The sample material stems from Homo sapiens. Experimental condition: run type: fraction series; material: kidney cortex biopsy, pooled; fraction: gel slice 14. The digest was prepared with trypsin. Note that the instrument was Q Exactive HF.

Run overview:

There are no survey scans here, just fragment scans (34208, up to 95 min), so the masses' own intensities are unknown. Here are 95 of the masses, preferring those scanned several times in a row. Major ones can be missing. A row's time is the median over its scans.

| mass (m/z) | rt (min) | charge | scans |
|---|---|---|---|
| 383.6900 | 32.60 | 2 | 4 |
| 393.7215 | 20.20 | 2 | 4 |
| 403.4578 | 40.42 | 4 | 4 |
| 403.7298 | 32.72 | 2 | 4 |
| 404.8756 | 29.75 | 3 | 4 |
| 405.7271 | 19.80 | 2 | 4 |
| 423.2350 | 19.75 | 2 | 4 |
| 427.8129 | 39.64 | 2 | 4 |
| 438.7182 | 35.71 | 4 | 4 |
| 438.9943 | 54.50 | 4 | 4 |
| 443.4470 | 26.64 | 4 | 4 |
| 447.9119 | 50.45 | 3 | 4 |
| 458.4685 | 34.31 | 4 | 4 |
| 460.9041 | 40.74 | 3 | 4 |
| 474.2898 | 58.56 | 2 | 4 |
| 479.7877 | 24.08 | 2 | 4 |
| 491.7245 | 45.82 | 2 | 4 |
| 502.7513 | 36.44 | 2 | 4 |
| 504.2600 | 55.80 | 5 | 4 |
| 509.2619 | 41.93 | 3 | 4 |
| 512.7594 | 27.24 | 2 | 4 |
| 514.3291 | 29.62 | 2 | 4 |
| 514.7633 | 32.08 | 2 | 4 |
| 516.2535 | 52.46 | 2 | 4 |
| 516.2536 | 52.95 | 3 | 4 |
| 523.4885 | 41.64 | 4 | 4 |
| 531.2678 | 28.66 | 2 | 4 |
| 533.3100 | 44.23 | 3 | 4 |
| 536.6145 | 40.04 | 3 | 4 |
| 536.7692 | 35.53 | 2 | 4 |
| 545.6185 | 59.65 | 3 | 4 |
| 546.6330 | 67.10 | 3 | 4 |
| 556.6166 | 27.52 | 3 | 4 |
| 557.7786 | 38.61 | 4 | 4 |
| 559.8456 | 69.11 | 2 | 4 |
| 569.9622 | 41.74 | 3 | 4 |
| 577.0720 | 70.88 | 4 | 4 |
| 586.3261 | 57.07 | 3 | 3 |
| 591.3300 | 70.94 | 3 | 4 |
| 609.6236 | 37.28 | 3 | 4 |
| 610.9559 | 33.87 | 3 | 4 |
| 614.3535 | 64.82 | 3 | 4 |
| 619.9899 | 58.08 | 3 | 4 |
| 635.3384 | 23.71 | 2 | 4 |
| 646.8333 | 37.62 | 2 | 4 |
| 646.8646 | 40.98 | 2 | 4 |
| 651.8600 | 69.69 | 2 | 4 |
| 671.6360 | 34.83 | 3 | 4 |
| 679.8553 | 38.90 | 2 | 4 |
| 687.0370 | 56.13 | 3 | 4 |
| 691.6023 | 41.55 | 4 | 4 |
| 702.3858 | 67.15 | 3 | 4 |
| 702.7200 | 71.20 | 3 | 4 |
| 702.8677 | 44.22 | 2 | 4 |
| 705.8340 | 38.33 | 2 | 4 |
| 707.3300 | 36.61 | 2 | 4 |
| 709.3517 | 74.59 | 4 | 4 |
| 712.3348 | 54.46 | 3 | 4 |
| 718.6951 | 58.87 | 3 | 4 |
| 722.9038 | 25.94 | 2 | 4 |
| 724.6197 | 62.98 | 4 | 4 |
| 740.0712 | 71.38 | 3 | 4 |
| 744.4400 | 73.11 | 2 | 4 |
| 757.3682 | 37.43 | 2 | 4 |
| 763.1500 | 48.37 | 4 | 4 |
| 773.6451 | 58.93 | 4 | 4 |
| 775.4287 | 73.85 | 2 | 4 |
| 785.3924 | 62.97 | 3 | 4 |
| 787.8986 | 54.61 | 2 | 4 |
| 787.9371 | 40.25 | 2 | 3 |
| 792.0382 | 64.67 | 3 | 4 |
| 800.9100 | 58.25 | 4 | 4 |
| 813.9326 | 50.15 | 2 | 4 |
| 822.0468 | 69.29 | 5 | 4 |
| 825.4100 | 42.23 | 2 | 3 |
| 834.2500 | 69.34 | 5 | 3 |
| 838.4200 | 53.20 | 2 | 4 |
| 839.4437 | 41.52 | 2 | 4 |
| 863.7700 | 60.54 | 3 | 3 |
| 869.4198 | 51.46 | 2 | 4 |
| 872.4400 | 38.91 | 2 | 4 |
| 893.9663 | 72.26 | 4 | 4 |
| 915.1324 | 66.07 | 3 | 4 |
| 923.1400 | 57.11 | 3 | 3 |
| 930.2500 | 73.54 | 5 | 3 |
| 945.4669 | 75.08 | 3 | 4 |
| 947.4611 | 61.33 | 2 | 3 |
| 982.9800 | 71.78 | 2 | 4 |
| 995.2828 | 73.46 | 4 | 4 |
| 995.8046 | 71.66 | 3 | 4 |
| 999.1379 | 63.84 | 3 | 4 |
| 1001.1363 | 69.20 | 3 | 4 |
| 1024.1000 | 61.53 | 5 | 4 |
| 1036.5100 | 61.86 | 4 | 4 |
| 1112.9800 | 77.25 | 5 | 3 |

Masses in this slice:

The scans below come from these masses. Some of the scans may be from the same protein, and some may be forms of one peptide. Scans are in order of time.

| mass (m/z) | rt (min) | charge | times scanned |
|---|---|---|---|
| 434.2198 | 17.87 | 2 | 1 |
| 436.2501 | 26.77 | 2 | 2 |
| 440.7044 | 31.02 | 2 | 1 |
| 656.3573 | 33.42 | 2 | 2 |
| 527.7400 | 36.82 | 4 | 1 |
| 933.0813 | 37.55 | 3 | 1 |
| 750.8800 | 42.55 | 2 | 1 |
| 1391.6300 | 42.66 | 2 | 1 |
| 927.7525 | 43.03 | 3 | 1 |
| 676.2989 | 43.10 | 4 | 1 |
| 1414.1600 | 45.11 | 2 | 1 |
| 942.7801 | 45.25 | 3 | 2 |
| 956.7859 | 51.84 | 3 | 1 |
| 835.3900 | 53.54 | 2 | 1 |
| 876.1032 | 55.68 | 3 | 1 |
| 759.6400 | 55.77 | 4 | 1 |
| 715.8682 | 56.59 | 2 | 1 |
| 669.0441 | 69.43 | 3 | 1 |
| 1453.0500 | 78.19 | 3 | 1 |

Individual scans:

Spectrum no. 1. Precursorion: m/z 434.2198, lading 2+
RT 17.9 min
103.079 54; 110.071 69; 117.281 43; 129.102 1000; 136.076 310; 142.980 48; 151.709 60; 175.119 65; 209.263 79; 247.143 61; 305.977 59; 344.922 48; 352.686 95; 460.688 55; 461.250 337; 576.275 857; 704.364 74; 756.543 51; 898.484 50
Identified fragments: 175.119 (y1); 461.250 (y4); 576.275 (y5); 704.364 (y6); 352.686 (y6++); 136.076 (imm. Y)
Proposed peptide: YKDSAQR - high
Protein: Sodium/potassium-transporting ATPase subunit beta-1 (ATP1B1, P05026)

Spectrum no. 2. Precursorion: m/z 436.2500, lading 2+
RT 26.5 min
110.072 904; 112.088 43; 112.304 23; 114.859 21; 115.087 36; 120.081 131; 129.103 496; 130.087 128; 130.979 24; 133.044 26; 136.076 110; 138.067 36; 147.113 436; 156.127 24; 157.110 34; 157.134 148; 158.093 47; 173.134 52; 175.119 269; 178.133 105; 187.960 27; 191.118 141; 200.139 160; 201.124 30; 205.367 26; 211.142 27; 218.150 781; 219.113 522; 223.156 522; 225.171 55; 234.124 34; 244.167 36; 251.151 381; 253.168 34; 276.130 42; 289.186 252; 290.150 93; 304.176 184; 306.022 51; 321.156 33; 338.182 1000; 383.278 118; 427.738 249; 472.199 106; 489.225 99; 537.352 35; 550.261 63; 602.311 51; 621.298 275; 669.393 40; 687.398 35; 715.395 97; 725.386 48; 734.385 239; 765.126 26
Identified fragments: 175.119 (y1); 489.225 (y4); 602.311 (y5); 715.395 (y6); 383.278 (b3); 537.352 (b5); 157.110 (y1-H2O); 158.093 (y1-NH3); 472.199 (y4-NH3); 253.168 (b2-NH3); 427.738 (precursor-NH3++); 112.088 (imm. R-NH3); 133.044 (imm. C(cam))
Proposed peptide: RLLPGC[+57.0215]R - high
Protein: Hydroxyproline dehydrogenase (PRODH2, Q9UF12)

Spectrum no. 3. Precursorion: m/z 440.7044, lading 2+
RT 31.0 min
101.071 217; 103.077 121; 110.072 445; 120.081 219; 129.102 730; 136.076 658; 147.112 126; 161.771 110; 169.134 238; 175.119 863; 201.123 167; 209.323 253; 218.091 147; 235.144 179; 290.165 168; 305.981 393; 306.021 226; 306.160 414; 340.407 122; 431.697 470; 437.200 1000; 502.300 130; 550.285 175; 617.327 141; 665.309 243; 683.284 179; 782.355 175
Identified fragments: 175.119 (y1); 306.160 (y2); 437.200 (y3); 550.285 (y4); 665.309 (y5); 101.071 (a1); 431.697 (precursor-H2O++)
Proposed peptide: QSDIMMR - very high
Protein: Pleckstrin homology domain-containing family A member 1 (PLEKHA1, Q9HB21)

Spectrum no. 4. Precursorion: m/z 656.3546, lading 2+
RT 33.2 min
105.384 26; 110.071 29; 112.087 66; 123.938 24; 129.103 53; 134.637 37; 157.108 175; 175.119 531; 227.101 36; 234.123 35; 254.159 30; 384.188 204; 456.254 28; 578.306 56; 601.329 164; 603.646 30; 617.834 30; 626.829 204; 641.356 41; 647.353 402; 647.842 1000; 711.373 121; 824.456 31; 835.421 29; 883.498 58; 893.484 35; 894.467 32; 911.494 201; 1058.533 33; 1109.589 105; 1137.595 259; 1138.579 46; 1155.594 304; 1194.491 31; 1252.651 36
Identified fragments: 175.119 (y1); 601.329 (y5); 1058.533 (y10); 1155.594 (y11); 578.306 (y11++); 254.159 (b2); 711.373 (b7); 824.456 (b8); 911.494 (b9); 456.254 (b9++); 1137.595 (b11); 157.108 (y1-H2O); 384.188 (y3-NH3); 1138.579 (y11-NH3); 893.484 (b9-H2O); 894.467 (b9-NH3); 883.498 (a9); 1109.589 (a11); 647.353 (precursor-H2O++); 647.842 (precursor-NH3++); 227.101 (internal-PE); 112.087 (imm. R-NH3)
Proposed peptide: RPGASLELSPER - very high
Protein: Hydroxyproline dehydrogenase (PRODH2, Q9UF12)

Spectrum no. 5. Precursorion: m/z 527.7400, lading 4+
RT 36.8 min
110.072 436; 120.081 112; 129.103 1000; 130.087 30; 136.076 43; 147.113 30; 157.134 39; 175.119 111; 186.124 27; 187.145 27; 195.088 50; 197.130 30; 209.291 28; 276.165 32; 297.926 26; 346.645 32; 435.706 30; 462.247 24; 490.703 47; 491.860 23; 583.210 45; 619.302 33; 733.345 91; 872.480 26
Identified fragments: 175.119 (y1); 619.302 (y5); 733.345 (y6); 435.706 (y7++); 195.088 (b2); 583.210 (b5); 490.703 (b8++); 110.072 (imm. H)
Proposed peptide: HGPMC[+57.0215]HLM[+15.9949]VASHNEESVR as its M+1 isotope - high; alternatively HGPM[+15.9949]C[+57.0215]HLMVASHNEESVR as its M+1 isotope - very low
Protein: Hydroxyproline dehydrogenase (PRODH2, Q9UF12)

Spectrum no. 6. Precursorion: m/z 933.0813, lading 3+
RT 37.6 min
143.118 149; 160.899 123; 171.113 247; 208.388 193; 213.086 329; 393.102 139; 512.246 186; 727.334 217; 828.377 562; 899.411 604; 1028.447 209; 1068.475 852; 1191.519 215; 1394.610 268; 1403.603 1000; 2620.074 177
Identified fragments: 512.246 (y4); 727.334 (y6); 828.377 (y7); 899.411 (y8); 1028.447 (y9); 1191.519 (y10); 1403.603 (y12); 171.113 (b2); 1068.475 (b10); 1394.610 (b13); 143.118 (a2); 213.086 (internal-DP)
Proposed peptide: AVAQLHGM[+15.9949]EDPTQPDYEATSQSYSR - high
Protein: Hydroxyproline dehydrogenase (PRODH2, Q9UF12)

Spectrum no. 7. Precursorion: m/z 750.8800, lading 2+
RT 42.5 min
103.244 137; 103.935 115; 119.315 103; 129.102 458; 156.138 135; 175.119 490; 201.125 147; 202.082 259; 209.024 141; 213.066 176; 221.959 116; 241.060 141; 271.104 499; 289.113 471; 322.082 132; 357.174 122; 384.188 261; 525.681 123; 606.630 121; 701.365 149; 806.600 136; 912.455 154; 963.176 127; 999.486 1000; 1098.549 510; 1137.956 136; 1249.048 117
Identified fragments: 175.119 (y1); 912.455 (y7); 999.486 (y8); 1098.549 (y9); 202.082 (b2); 289.113 (b3); 271.104 (b3-H2O); 384.188 (b4-H2O)
Proposed peptide: SNSLVSTFTMEKR as its M+1 isotope - very high
Protein: Pleckstrin homology domain-containing family A member 1 (PLEKHA1, Q9HB21)

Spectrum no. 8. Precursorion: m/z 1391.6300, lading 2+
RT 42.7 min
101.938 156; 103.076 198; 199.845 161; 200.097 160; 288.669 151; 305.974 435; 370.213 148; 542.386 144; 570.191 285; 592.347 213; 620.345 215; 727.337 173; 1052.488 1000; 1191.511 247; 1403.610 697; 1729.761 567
Identified fragments: 727.337 (y6); 1191.511 (y10); 1403.610 (y12); 1729.761 (y15); 370.213 (b4); 620.345 (b6); 1052.488 (b10)
Proposed peptide: AVAQLHGMEDPTQPDYEATSQSYSR as its M+1 isotope - high
Protein: Hydroxyproline dehydrogenase (PRODH2, Q9UF12)

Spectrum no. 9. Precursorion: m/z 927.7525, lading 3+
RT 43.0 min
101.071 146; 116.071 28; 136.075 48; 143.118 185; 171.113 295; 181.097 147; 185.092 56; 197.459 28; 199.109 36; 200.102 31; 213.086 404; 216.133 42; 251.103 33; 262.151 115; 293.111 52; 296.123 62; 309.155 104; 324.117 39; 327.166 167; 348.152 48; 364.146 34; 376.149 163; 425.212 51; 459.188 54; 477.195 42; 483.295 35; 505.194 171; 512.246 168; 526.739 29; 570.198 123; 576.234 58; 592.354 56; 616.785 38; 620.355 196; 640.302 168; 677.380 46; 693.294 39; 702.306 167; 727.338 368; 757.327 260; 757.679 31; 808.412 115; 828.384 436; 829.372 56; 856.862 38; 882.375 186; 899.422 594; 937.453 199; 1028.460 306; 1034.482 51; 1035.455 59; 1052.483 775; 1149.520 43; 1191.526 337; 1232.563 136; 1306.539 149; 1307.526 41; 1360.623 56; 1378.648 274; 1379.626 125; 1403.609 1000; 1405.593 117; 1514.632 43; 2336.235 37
Against scan 6, the neutral mass is about 15.99 Da lighter. The peaks in common include that scan's b2, y4, y6, y7, y8, y9, y10 and y12. Shifted by that mass: that scan's b10 to 1052.483, b13 to 1378.648.
Identified fragments: 262.151 (y2); 425.212 (y3); 512.246 (y4); 640.302 (y5); 727.338 (y6); 828.384 (y7); 899.422 (y8); 1028.460 (y9); 1191.526 (y10); 1306.539 (y11); 1403.609 (y12); 702.306 (y12++); 171.113 (b2); 483.295 (b5); 620.355 (b6); 677.380 (b7); 808.412 (b8); 937.453 (b9); 1052.483 (b10); 526.739 (b10++); 1149.520 (b11); 1378.648 (b13); 693.294 (y12-H2O++); 1514.632 (y13-NH3); 757.327 (y13-H2O++); 856.862 (y15-NH3++); 1034.482 (b10-H2O); 1035.455 (b10-NH3); 1232.563 (b12-H2O); 616.785 (b12-H2O++); 1360.623 (b13-H2O); 143.118 (a2); 592.354 (a6); 181.097 (internal-PT-H2O); 185.092 (internal-DP-CO); 199.109 (internal-PT); 200.102 (internal-AQ); 213.086 (internal-DP); 251.103 (internal-SY); 293.111 (internal-YE); 309.155 (internal-PTQ-H2O); 327.166 (internal-PTQ); 376.149 (internal-PDY); 505.194 (internal-PDYE); 576.234 (internal-PDYEA); 101.071 (imm. Q); 136.075 (imm. Y)
Proposed peptide: AVAQLHGMEDPTQPDYEATSQSYSR - very high
Protein: Hydroxyproline dehydrogenase (PRODH2, Q9UF12)

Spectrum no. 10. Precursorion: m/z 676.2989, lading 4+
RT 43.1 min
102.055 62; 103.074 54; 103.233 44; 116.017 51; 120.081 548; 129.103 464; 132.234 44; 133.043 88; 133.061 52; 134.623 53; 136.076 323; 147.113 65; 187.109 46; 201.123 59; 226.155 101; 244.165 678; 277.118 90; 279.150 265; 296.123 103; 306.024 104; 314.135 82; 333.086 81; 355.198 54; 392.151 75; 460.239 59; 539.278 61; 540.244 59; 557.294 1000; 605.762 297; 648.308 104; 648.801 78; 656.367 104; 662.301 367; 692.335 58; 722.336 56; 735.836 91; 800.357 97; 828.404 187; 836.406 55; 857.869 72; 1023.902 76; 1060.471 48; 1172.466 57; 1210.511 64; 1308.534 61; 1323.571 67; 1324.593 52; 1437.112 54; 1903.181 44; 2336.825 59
Identified fragments: 147.113 (y1); 244.165 (y2); 187.109 (y3++); 460.239 (y4); 557.294 (y5); 279.150 (y5++); 656.367 (y6); 828.404 (y8); 540.244 (b9++); 1210.511 (b10); 605.762 (b10++); 662.301 (b11++); 735.836 (b12++); 800.357 (b13++); 857.869 (b14++); 1023.902 (b17++); 129.103 (y1-H2O); 226.155 (y2-H2O); 355.198 (y3-H2O); 539.278 (y5-H2O); 1060.471 (y18-H2O++); 277.118 (internal-FE); 296.123 (internal-PSE-H2O); 314.135 (internal-PSE); 333.086 (internal-DC[+57.0215]G); 102.055 (imm. E); 120.081 (imm. F); 133.043 (imm. C(cam)); 136.076 (imm. Y)
Proposed peptide: YKDSAQRDDMIFEDC[+57.0215]GDVPSEPK - very high
Protein: Sodium/potassium-transporting ATPase subunit beta-1 (ATP1B1, P05026)

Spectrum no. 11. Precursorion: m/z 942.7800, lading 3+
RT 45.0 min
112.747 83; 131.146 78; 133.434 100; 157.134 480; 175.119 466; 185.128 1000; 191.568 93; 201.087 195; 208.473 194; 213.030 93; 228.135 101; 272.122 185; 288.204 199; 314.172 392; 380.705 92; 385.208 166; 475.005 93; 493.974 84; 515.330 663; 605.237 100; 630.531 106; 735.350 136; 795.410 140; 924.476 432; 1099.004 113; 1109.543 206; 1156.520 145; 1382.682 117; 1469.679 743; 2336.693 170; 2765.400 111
Identified fragments: 175.119 (y1); 288.204 (y2); 795.410 (y6); 924.476 (y7); 1109.543 (y9); 1382.682 (y11); 1469.679 (y12); 735.350 (y12++); 185.128 (b2); 314.172 (b3); 385.208 (b4); 157.134 (a2); 201.087 (internal-AE); 228.135 (internal-NL); 272.122 (internal-AEA)
Proposed peptide: LAEAMDSGQNLQVSC[+57.0215]LNAEQNQHLR - high
Protein: Hydroxyproline dehydrogenase (PRODH2, Q9UF12)

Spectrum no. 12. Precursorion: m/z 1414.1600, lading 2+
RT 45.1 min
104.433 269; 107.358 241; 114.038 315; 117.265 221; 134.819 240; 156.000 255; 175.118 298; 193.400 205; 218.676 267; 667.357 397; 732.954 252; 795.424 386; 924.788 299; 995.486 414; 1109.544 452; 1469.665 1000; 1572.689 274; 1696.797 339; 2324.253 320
Identified fragments: 175.118 (y1); 667.357 (y5); 795.424 (y6); 995.486 (y8); 1109.544 (y9); 1469.665 (y12); 1696.797 (y14)
Proposed peptide: LAEAMDSGQNLQVSC[+57.0215]LNAEQNQHLR as its M+1 isotope - low; alternatively LAEAMDSGQN[+0.9840]LQVSC[+57.0215]LNAEQNQHLR - very low; alternatively LAEAMDSGQ[+0.9840]NLQVSC[+57.0215]LNAEQNQHLR - very low
Protein: Hydroxyproline dehydrogenase (PRODH2, Q9UF12)

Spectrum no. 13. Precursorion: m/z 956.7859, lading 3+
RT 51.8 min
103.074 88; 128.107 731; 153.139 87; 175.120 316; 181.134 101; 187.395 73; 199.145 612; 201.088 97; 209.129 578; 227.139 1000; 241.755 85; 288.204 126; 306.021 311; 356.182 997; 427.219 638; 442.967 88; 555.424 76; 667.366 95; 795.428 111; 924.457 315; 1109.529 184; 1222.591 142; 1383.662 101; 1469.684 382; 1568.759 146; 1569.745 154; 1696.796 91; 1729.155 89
Compared with scan 11, this peptide measures about 42.02 Da heavier. The peaks in common include scan 11's y1, y2, y6, y7, y9 and y12. Shifted by that mass: scan 11's b2 to 227.139, b3 to 356.182, b4 to 427.219.
Identified fragments: 175.120 (y1); 288.204 (y2); 667.366 (y5); 795.428 (y6); 924.457 (y7); 1109.529 (y9); 1469.684 (y12); 1568.759 (y13); 1696.796 (y14); 227.139 (b2); 356.182 (b3); 427.219 (b4); 209.129 (b2-H2O); 128.107 (a1); 199.145 (a2); 201.088 (internal-AE)
Proposed peptide: [+42.0106]-LAEAMDSGQNLQVSC[+57.0215]LNAEQNQHLR - high
Protein: Hydroxyproline dehydrogenase (PRODH2, Q9UF12)

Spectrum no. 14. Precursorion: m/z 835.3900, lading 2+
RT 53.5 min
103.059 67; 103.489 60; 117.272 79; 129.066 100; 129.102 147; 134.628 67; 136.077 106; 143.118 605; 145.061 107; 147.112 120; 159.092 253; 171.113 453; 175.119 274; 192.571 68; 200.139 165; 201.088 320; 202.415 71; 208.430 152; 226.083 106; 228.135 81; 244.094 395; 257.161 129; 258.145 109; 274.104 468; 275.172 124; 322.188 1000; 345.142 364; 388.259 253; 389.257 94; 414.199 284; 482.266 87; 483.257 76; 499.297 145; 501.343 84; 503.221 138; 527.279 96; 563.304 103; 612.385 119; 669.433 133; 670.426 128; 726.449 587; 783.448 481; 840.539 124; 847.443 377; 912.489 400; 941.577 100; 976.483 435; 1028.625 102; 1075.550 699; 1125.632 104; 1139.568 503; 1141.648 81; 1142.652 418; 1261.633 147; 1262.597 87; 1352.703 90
Identified fragments: 175.119 (y1); 563.304 (y5); 847.443 (y8); 976.483 (y9); 1139.568 (y10); 145.061 (b2); 274.104 (b3); 345.142 (b4); 499.297 (y5-CH4SO); 612.385 (y6-CH4SO); 783.448 (y8-CH4SO); 912.489 (y9-CH4SO); 1075.550 (y10-CH4SO); 1261.633 (y11-CH4SO); 414.199 (internal-EGNL); 136.077 (imm. Y); 159.092 (imm. W)
Proposed peptide: SGEAWYEGNLGAM[+15.9949]LR - very high
Protein: Hydroxyproline dehydrogenase (PRODH2, Q9UF12)

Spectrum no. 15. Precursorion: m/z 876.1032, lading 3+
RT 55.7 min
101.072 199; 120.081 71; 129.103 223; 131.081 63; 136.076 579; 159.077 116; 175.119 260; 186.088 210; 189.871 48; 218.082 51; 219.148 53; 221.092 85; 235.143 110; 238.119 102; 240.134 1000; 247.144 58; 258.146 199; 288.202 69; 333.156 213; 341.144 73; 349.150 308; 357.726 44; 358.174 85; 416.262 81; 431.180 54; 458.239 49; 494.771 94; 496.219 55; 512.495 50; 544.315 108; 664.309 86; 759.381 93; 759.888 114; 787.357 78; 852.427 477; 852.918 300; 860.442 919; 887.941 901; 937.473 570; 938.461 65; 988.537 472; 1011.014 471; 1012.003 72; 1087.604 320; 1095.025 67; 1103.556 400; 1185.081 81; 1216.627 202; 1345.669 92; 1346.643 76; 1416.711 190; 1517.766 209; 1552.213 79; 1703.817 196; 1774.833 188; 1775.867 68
Identified fragments: 175.119 (y1); 288.202 (y2); 416.262 (y3); 544.315 (y4); 860.442 (y7); 988.537 (y8); 494.771 (y8++); 1087.604 (y9); 1216.627 (y10); 1345.669 (y11); 1416.711 (y12); 1517.766 (y13); 759.381 (y13++); 1703.817 (y15); 887.941 (y16++); 937.473 (y17++); 1011.014 (y18++); 1103.556 (y20++); 1185.081 (y21++); 159.077 (b2); 258.146 (b3); 852.427 (b8); 1095.025 (y20-NH3++); 240.134 (b3-H2O); 131.081 (a2); 186.088 (internal-GQ); 219.148 (internal-FV-CO); 221.092 (internal-YG); 247.144 (internal-FV); 333.156 (internal-GQF); 349.150 (internal-YGQ); 431.180 (internal-ETAE); 496.219 (internal-YGQF); 101.072 (imm. Q); 120.081 (imm. F); 136.076 (imm. Y); 759.888 (y13++ iso1)
Proposed peptide: ASVYGQFVAGETAEEVKGC[+57.0215]VQQLR - very high
Protein: Hydroxyproline dehydrogenase (PRODH2, Q9UF12)

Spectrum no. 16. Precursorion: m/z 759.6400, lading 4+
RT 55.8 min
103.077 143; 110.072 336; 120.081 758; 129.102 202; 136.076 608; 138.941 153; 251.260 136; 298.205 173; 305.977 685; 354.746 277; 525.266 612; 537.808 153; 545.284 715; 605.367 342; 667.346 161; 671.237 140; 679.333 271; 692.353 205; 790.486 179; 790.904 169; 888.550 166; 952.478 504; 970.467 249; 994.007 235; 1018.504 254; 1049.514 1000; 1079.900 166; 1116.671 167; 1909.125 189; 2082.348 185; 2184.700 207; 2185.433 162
Identified fragments: 545.284 (y4); 692.353 (y5); 952.478 (y7); 1049.514 (y8); 525.266 (y8++); 790.904 (b13++); 110.072 (imm. H); 120.081 (imm. F); 136.076 (imm. Y)
Proposed peptide: RKPQIIC[+57.0215]YPETGHYIEPPYFPLC[+57.0215]R as its M+1 isotope - very low
Protein: Acyl-coenzyme A thioesterase 2, mitochondrial (ACOT2, P49753) (or a close relative), if the peptide is right

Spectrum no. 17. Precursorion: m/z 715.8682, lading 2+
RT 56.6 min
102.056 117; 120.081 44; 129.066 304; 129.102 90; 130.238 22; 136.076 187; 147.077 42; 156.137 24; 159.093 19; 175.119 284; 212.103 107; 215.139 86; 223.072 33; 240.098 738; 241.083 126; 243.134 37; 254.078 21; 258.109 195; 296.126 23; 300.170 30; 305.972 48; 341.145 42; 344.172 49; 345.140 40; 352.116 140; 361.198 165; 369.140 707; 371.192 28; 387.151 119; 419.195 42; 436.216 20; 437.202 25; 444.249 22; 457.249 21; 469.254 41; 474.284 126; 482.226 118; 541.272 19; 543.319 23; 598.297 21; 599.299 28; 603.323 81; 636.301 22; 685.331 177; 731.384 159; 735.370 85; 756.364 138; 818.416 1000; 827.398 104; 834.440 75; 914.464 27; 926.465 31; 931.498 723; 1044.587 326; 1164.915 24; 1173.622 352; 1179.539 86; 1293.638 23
Identified fragments: 175.119 (y1); 361.198 (y2); 474.284 (y3); 603.323 (y4); 731.384 (y5); 818.416 (y6); 931.498 (y7); 1044.587 (y8); 1173.622 (y9); 258.109 (b2); 387.151 (b3); 344.172 (y2-NH3); 914.464 (y7-NH3); 240.098 (b2-H2O); 241.083 (b2-NH3); 369.140 (b3-H2O); 482.226 (b4-H2O); 102.056 (a1); 215.139 (internal-EL-CO); 243.134 (internal-EL); 300.170 (internal-LW); 345.140 (internal-SQE); 371.192 (internal-QEL); 159.093 (imm. W)
Proposed peptide: EQELLSQELWR - very high
Protein: Hydroxyproline dehydrogenase (PRODH2, Q9UF12)

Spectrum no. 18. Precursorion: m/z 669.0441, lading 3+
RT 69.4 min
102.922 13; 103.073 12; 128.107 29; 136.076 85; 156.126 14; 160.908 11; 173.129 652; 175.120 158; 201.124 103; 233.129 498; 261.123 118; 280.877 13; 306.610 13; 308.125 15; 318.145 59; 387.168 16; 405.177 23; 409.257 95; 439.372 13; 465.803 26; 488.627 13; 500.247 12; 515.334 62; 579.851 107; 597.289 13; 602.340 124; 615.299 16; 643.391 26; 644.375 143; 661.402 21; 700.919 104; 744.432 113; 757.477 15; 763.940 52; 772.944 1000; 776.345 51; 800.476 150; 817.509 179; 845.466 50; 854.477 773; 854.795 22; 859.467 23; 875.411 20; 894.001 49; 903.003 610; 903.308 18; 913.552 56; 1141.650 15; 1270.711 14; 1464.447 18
Identified fragments: 175.120 (y1); 817.509 (y6); 409.257 (y6++); 465.803 (y7++); 515.334 (y8++); 579.851 (y9++); 644.375 (y10++); 700.919 (y11++); 744.432 (y12++); 772.944 (y13++); 854.477 (y14++); 903.003 (y15++); 602.340 (y15+++); 201.124 (b2); 800.476 (y6-NH3); 1270.711 (y10-NH3); 763.940 (y13-H2O++); 845.466 (y14-H2O++); 894.001 (y15-H2O++); 500.247 (b5-H2O); 173.129 (a2); 233.129 (internal-PY-CO); 261.123 (internal-PY); 308.125 (internal-YGS); 318.145 (internal-PYG); 405.177 (internal-PYGS); 643.391 (internal-PYLIR); 136.076 (imm. Y)
Proposed peptide: SIPYGSLEEVIPYLIRR - very high
Protein: Hydroxyproline dehydrogenase (PRODH2, Q9UF12)

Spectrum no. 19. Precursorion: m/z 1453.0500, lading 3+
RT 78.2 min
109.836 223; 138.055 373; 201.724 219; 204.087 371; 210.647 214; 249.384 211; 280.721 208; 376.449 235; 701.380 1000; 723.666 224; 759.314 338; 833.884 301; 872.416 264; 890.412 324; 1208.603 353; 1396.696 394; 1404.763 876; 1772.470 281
Identified fragments: 701.380 (y6); 1208.603 (y10); 1396.696 (y12); 890.412 (b9); 759.314 (b8-H2O); 872.416 (b9-H2O)
Proposed peptide: DSSTSLDAIIEFLNYHNEVDIVGNIQATSPC[+57.0215]LHPTDLQK as its M+2 isotope - low; alternatively DSSTSLDAIIEFLNYHN[+0.9840]EVDIVGNIQATSPC[+57.0215]LHPTDLQK as its M+1 isotope - very low; alternatively DSSTSLDAIIEFLN[+0.9840]YHNEVDIVGNIQATSPC[+57.0215]LHPTDLQK as its M+1 isotope - very low; alternatively DSSTSLDAIIEFLNYHNEVDIVGN[+0.9840]IQATSPC[+57.0215]LHPTDLQK as its M+1 isotope - very low
Protein: N-acylneuraminate cytidylyltransferase (CMAS, Q8NFW8), if the peptide is right

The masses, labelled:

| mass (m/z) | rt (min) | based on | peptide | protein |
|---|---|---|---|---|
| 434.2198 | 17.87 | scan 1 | YKDSAQR | ATP1B1 |
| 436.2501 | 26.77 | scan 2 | RLLPGC[+57.0215]R | PRODH2 |
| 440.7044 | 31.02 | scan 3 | QSDIMMR | PLEKHA1 |
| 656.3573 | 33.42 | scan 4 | RPGASLELSPER | PRODH2 |
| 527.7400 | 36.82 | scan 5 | HGPMC[+57.0215]HLM[+15.9949]VASHNEESVR as its M+1 isotope (site uncertain) | PRODH2 |
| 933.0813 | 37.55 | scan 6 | AVAQLHGM[+15.9949]EDPTQPDYEATSQSYSR | PRODH2 |
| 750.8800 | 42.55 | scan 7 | SNSLVSTFTMEKR as its M+1 isotope | PLEKHA1 |
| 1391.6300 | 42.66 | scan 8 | AVAQLHGMEDPTQPDYEATSQSYSR as its M+1 isotope | PRODH2 |
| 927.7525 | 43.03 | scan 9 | AVAQLHGMEDPTQPDYEATSQSYSR | PRODH2 |
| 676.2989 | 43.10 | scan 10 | YKDSAQRDDMIFEDC[+57.0215]GDVPSEPK | ATP1B1 |
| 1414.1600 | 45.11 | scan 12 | LAEAMDSGQNLQVSC[+57.0215]LNAEQNQHLR as its M+1 isotope (uncertain) | PRODH2 |
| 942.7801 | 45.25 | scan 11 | LAEAMDSGQNLQVSC[+57.0215]LNAEQNQHLR | PRODH2 |
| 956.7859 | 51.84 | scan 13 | [+42.0106]-LAEAMDSGQNLQVSC[+57.0215]LNAEQNQHLR | PRODH2 |
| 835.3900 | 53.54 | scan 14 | SGEAWYEGNLGAM[+15.9949]LR | PRODH2 |
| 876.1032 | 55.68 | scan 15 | ASVYGQFVAGETAEEVKGC[+57.0215]VQQLR | PRODH2 |
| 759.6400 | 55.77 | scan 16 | RKPQIIC[+57.0215]YPETGHYIEPPYFPLC[+57.0215]R as its M+1 isotope (only a guess) | ACOT2 (or a close relative), if the peptide is right |
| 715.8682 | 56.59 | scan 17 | EQELLSQELWR | PRODH2 |
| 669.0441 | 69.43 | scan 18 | SIPYGSLEEVIPYLIRR | PRODH2 |
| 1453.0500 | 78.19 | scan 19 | DSSTSLDAIIEFLNYHNEVDIVGNIQATSPC[+57.0215]LHPTDLQK as its M+2 isotope (only a guess) | CMAS, if the peptide is right |

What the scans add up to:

- Scans 1 and 10: 2 peptides of Sodium/potassium-transporting ATPase subunit beta-1 (ATP1B1, P05026). These scans cover residues 112-134 of its 303 residues.
- Scans 2, 4, 5, 6, 8, 9, 11, 12, 13, 14, 15, 17 and 18: 9 peptides of Hydroxyproline dehydrogenase (PRODH2, Q9UF12). These scans cover residues 78-101, 123-137, 179-215, 313-337, 349-366, 409-425 and 439-456 of its 460 residues.
- Scans 3 and 7: 2 peptides of Pleckstrin homology domain-containing family A member 1 (PLEKHA1, Q9HB21). These scans cover residues 248-254 and 330-342 of its 404 residues.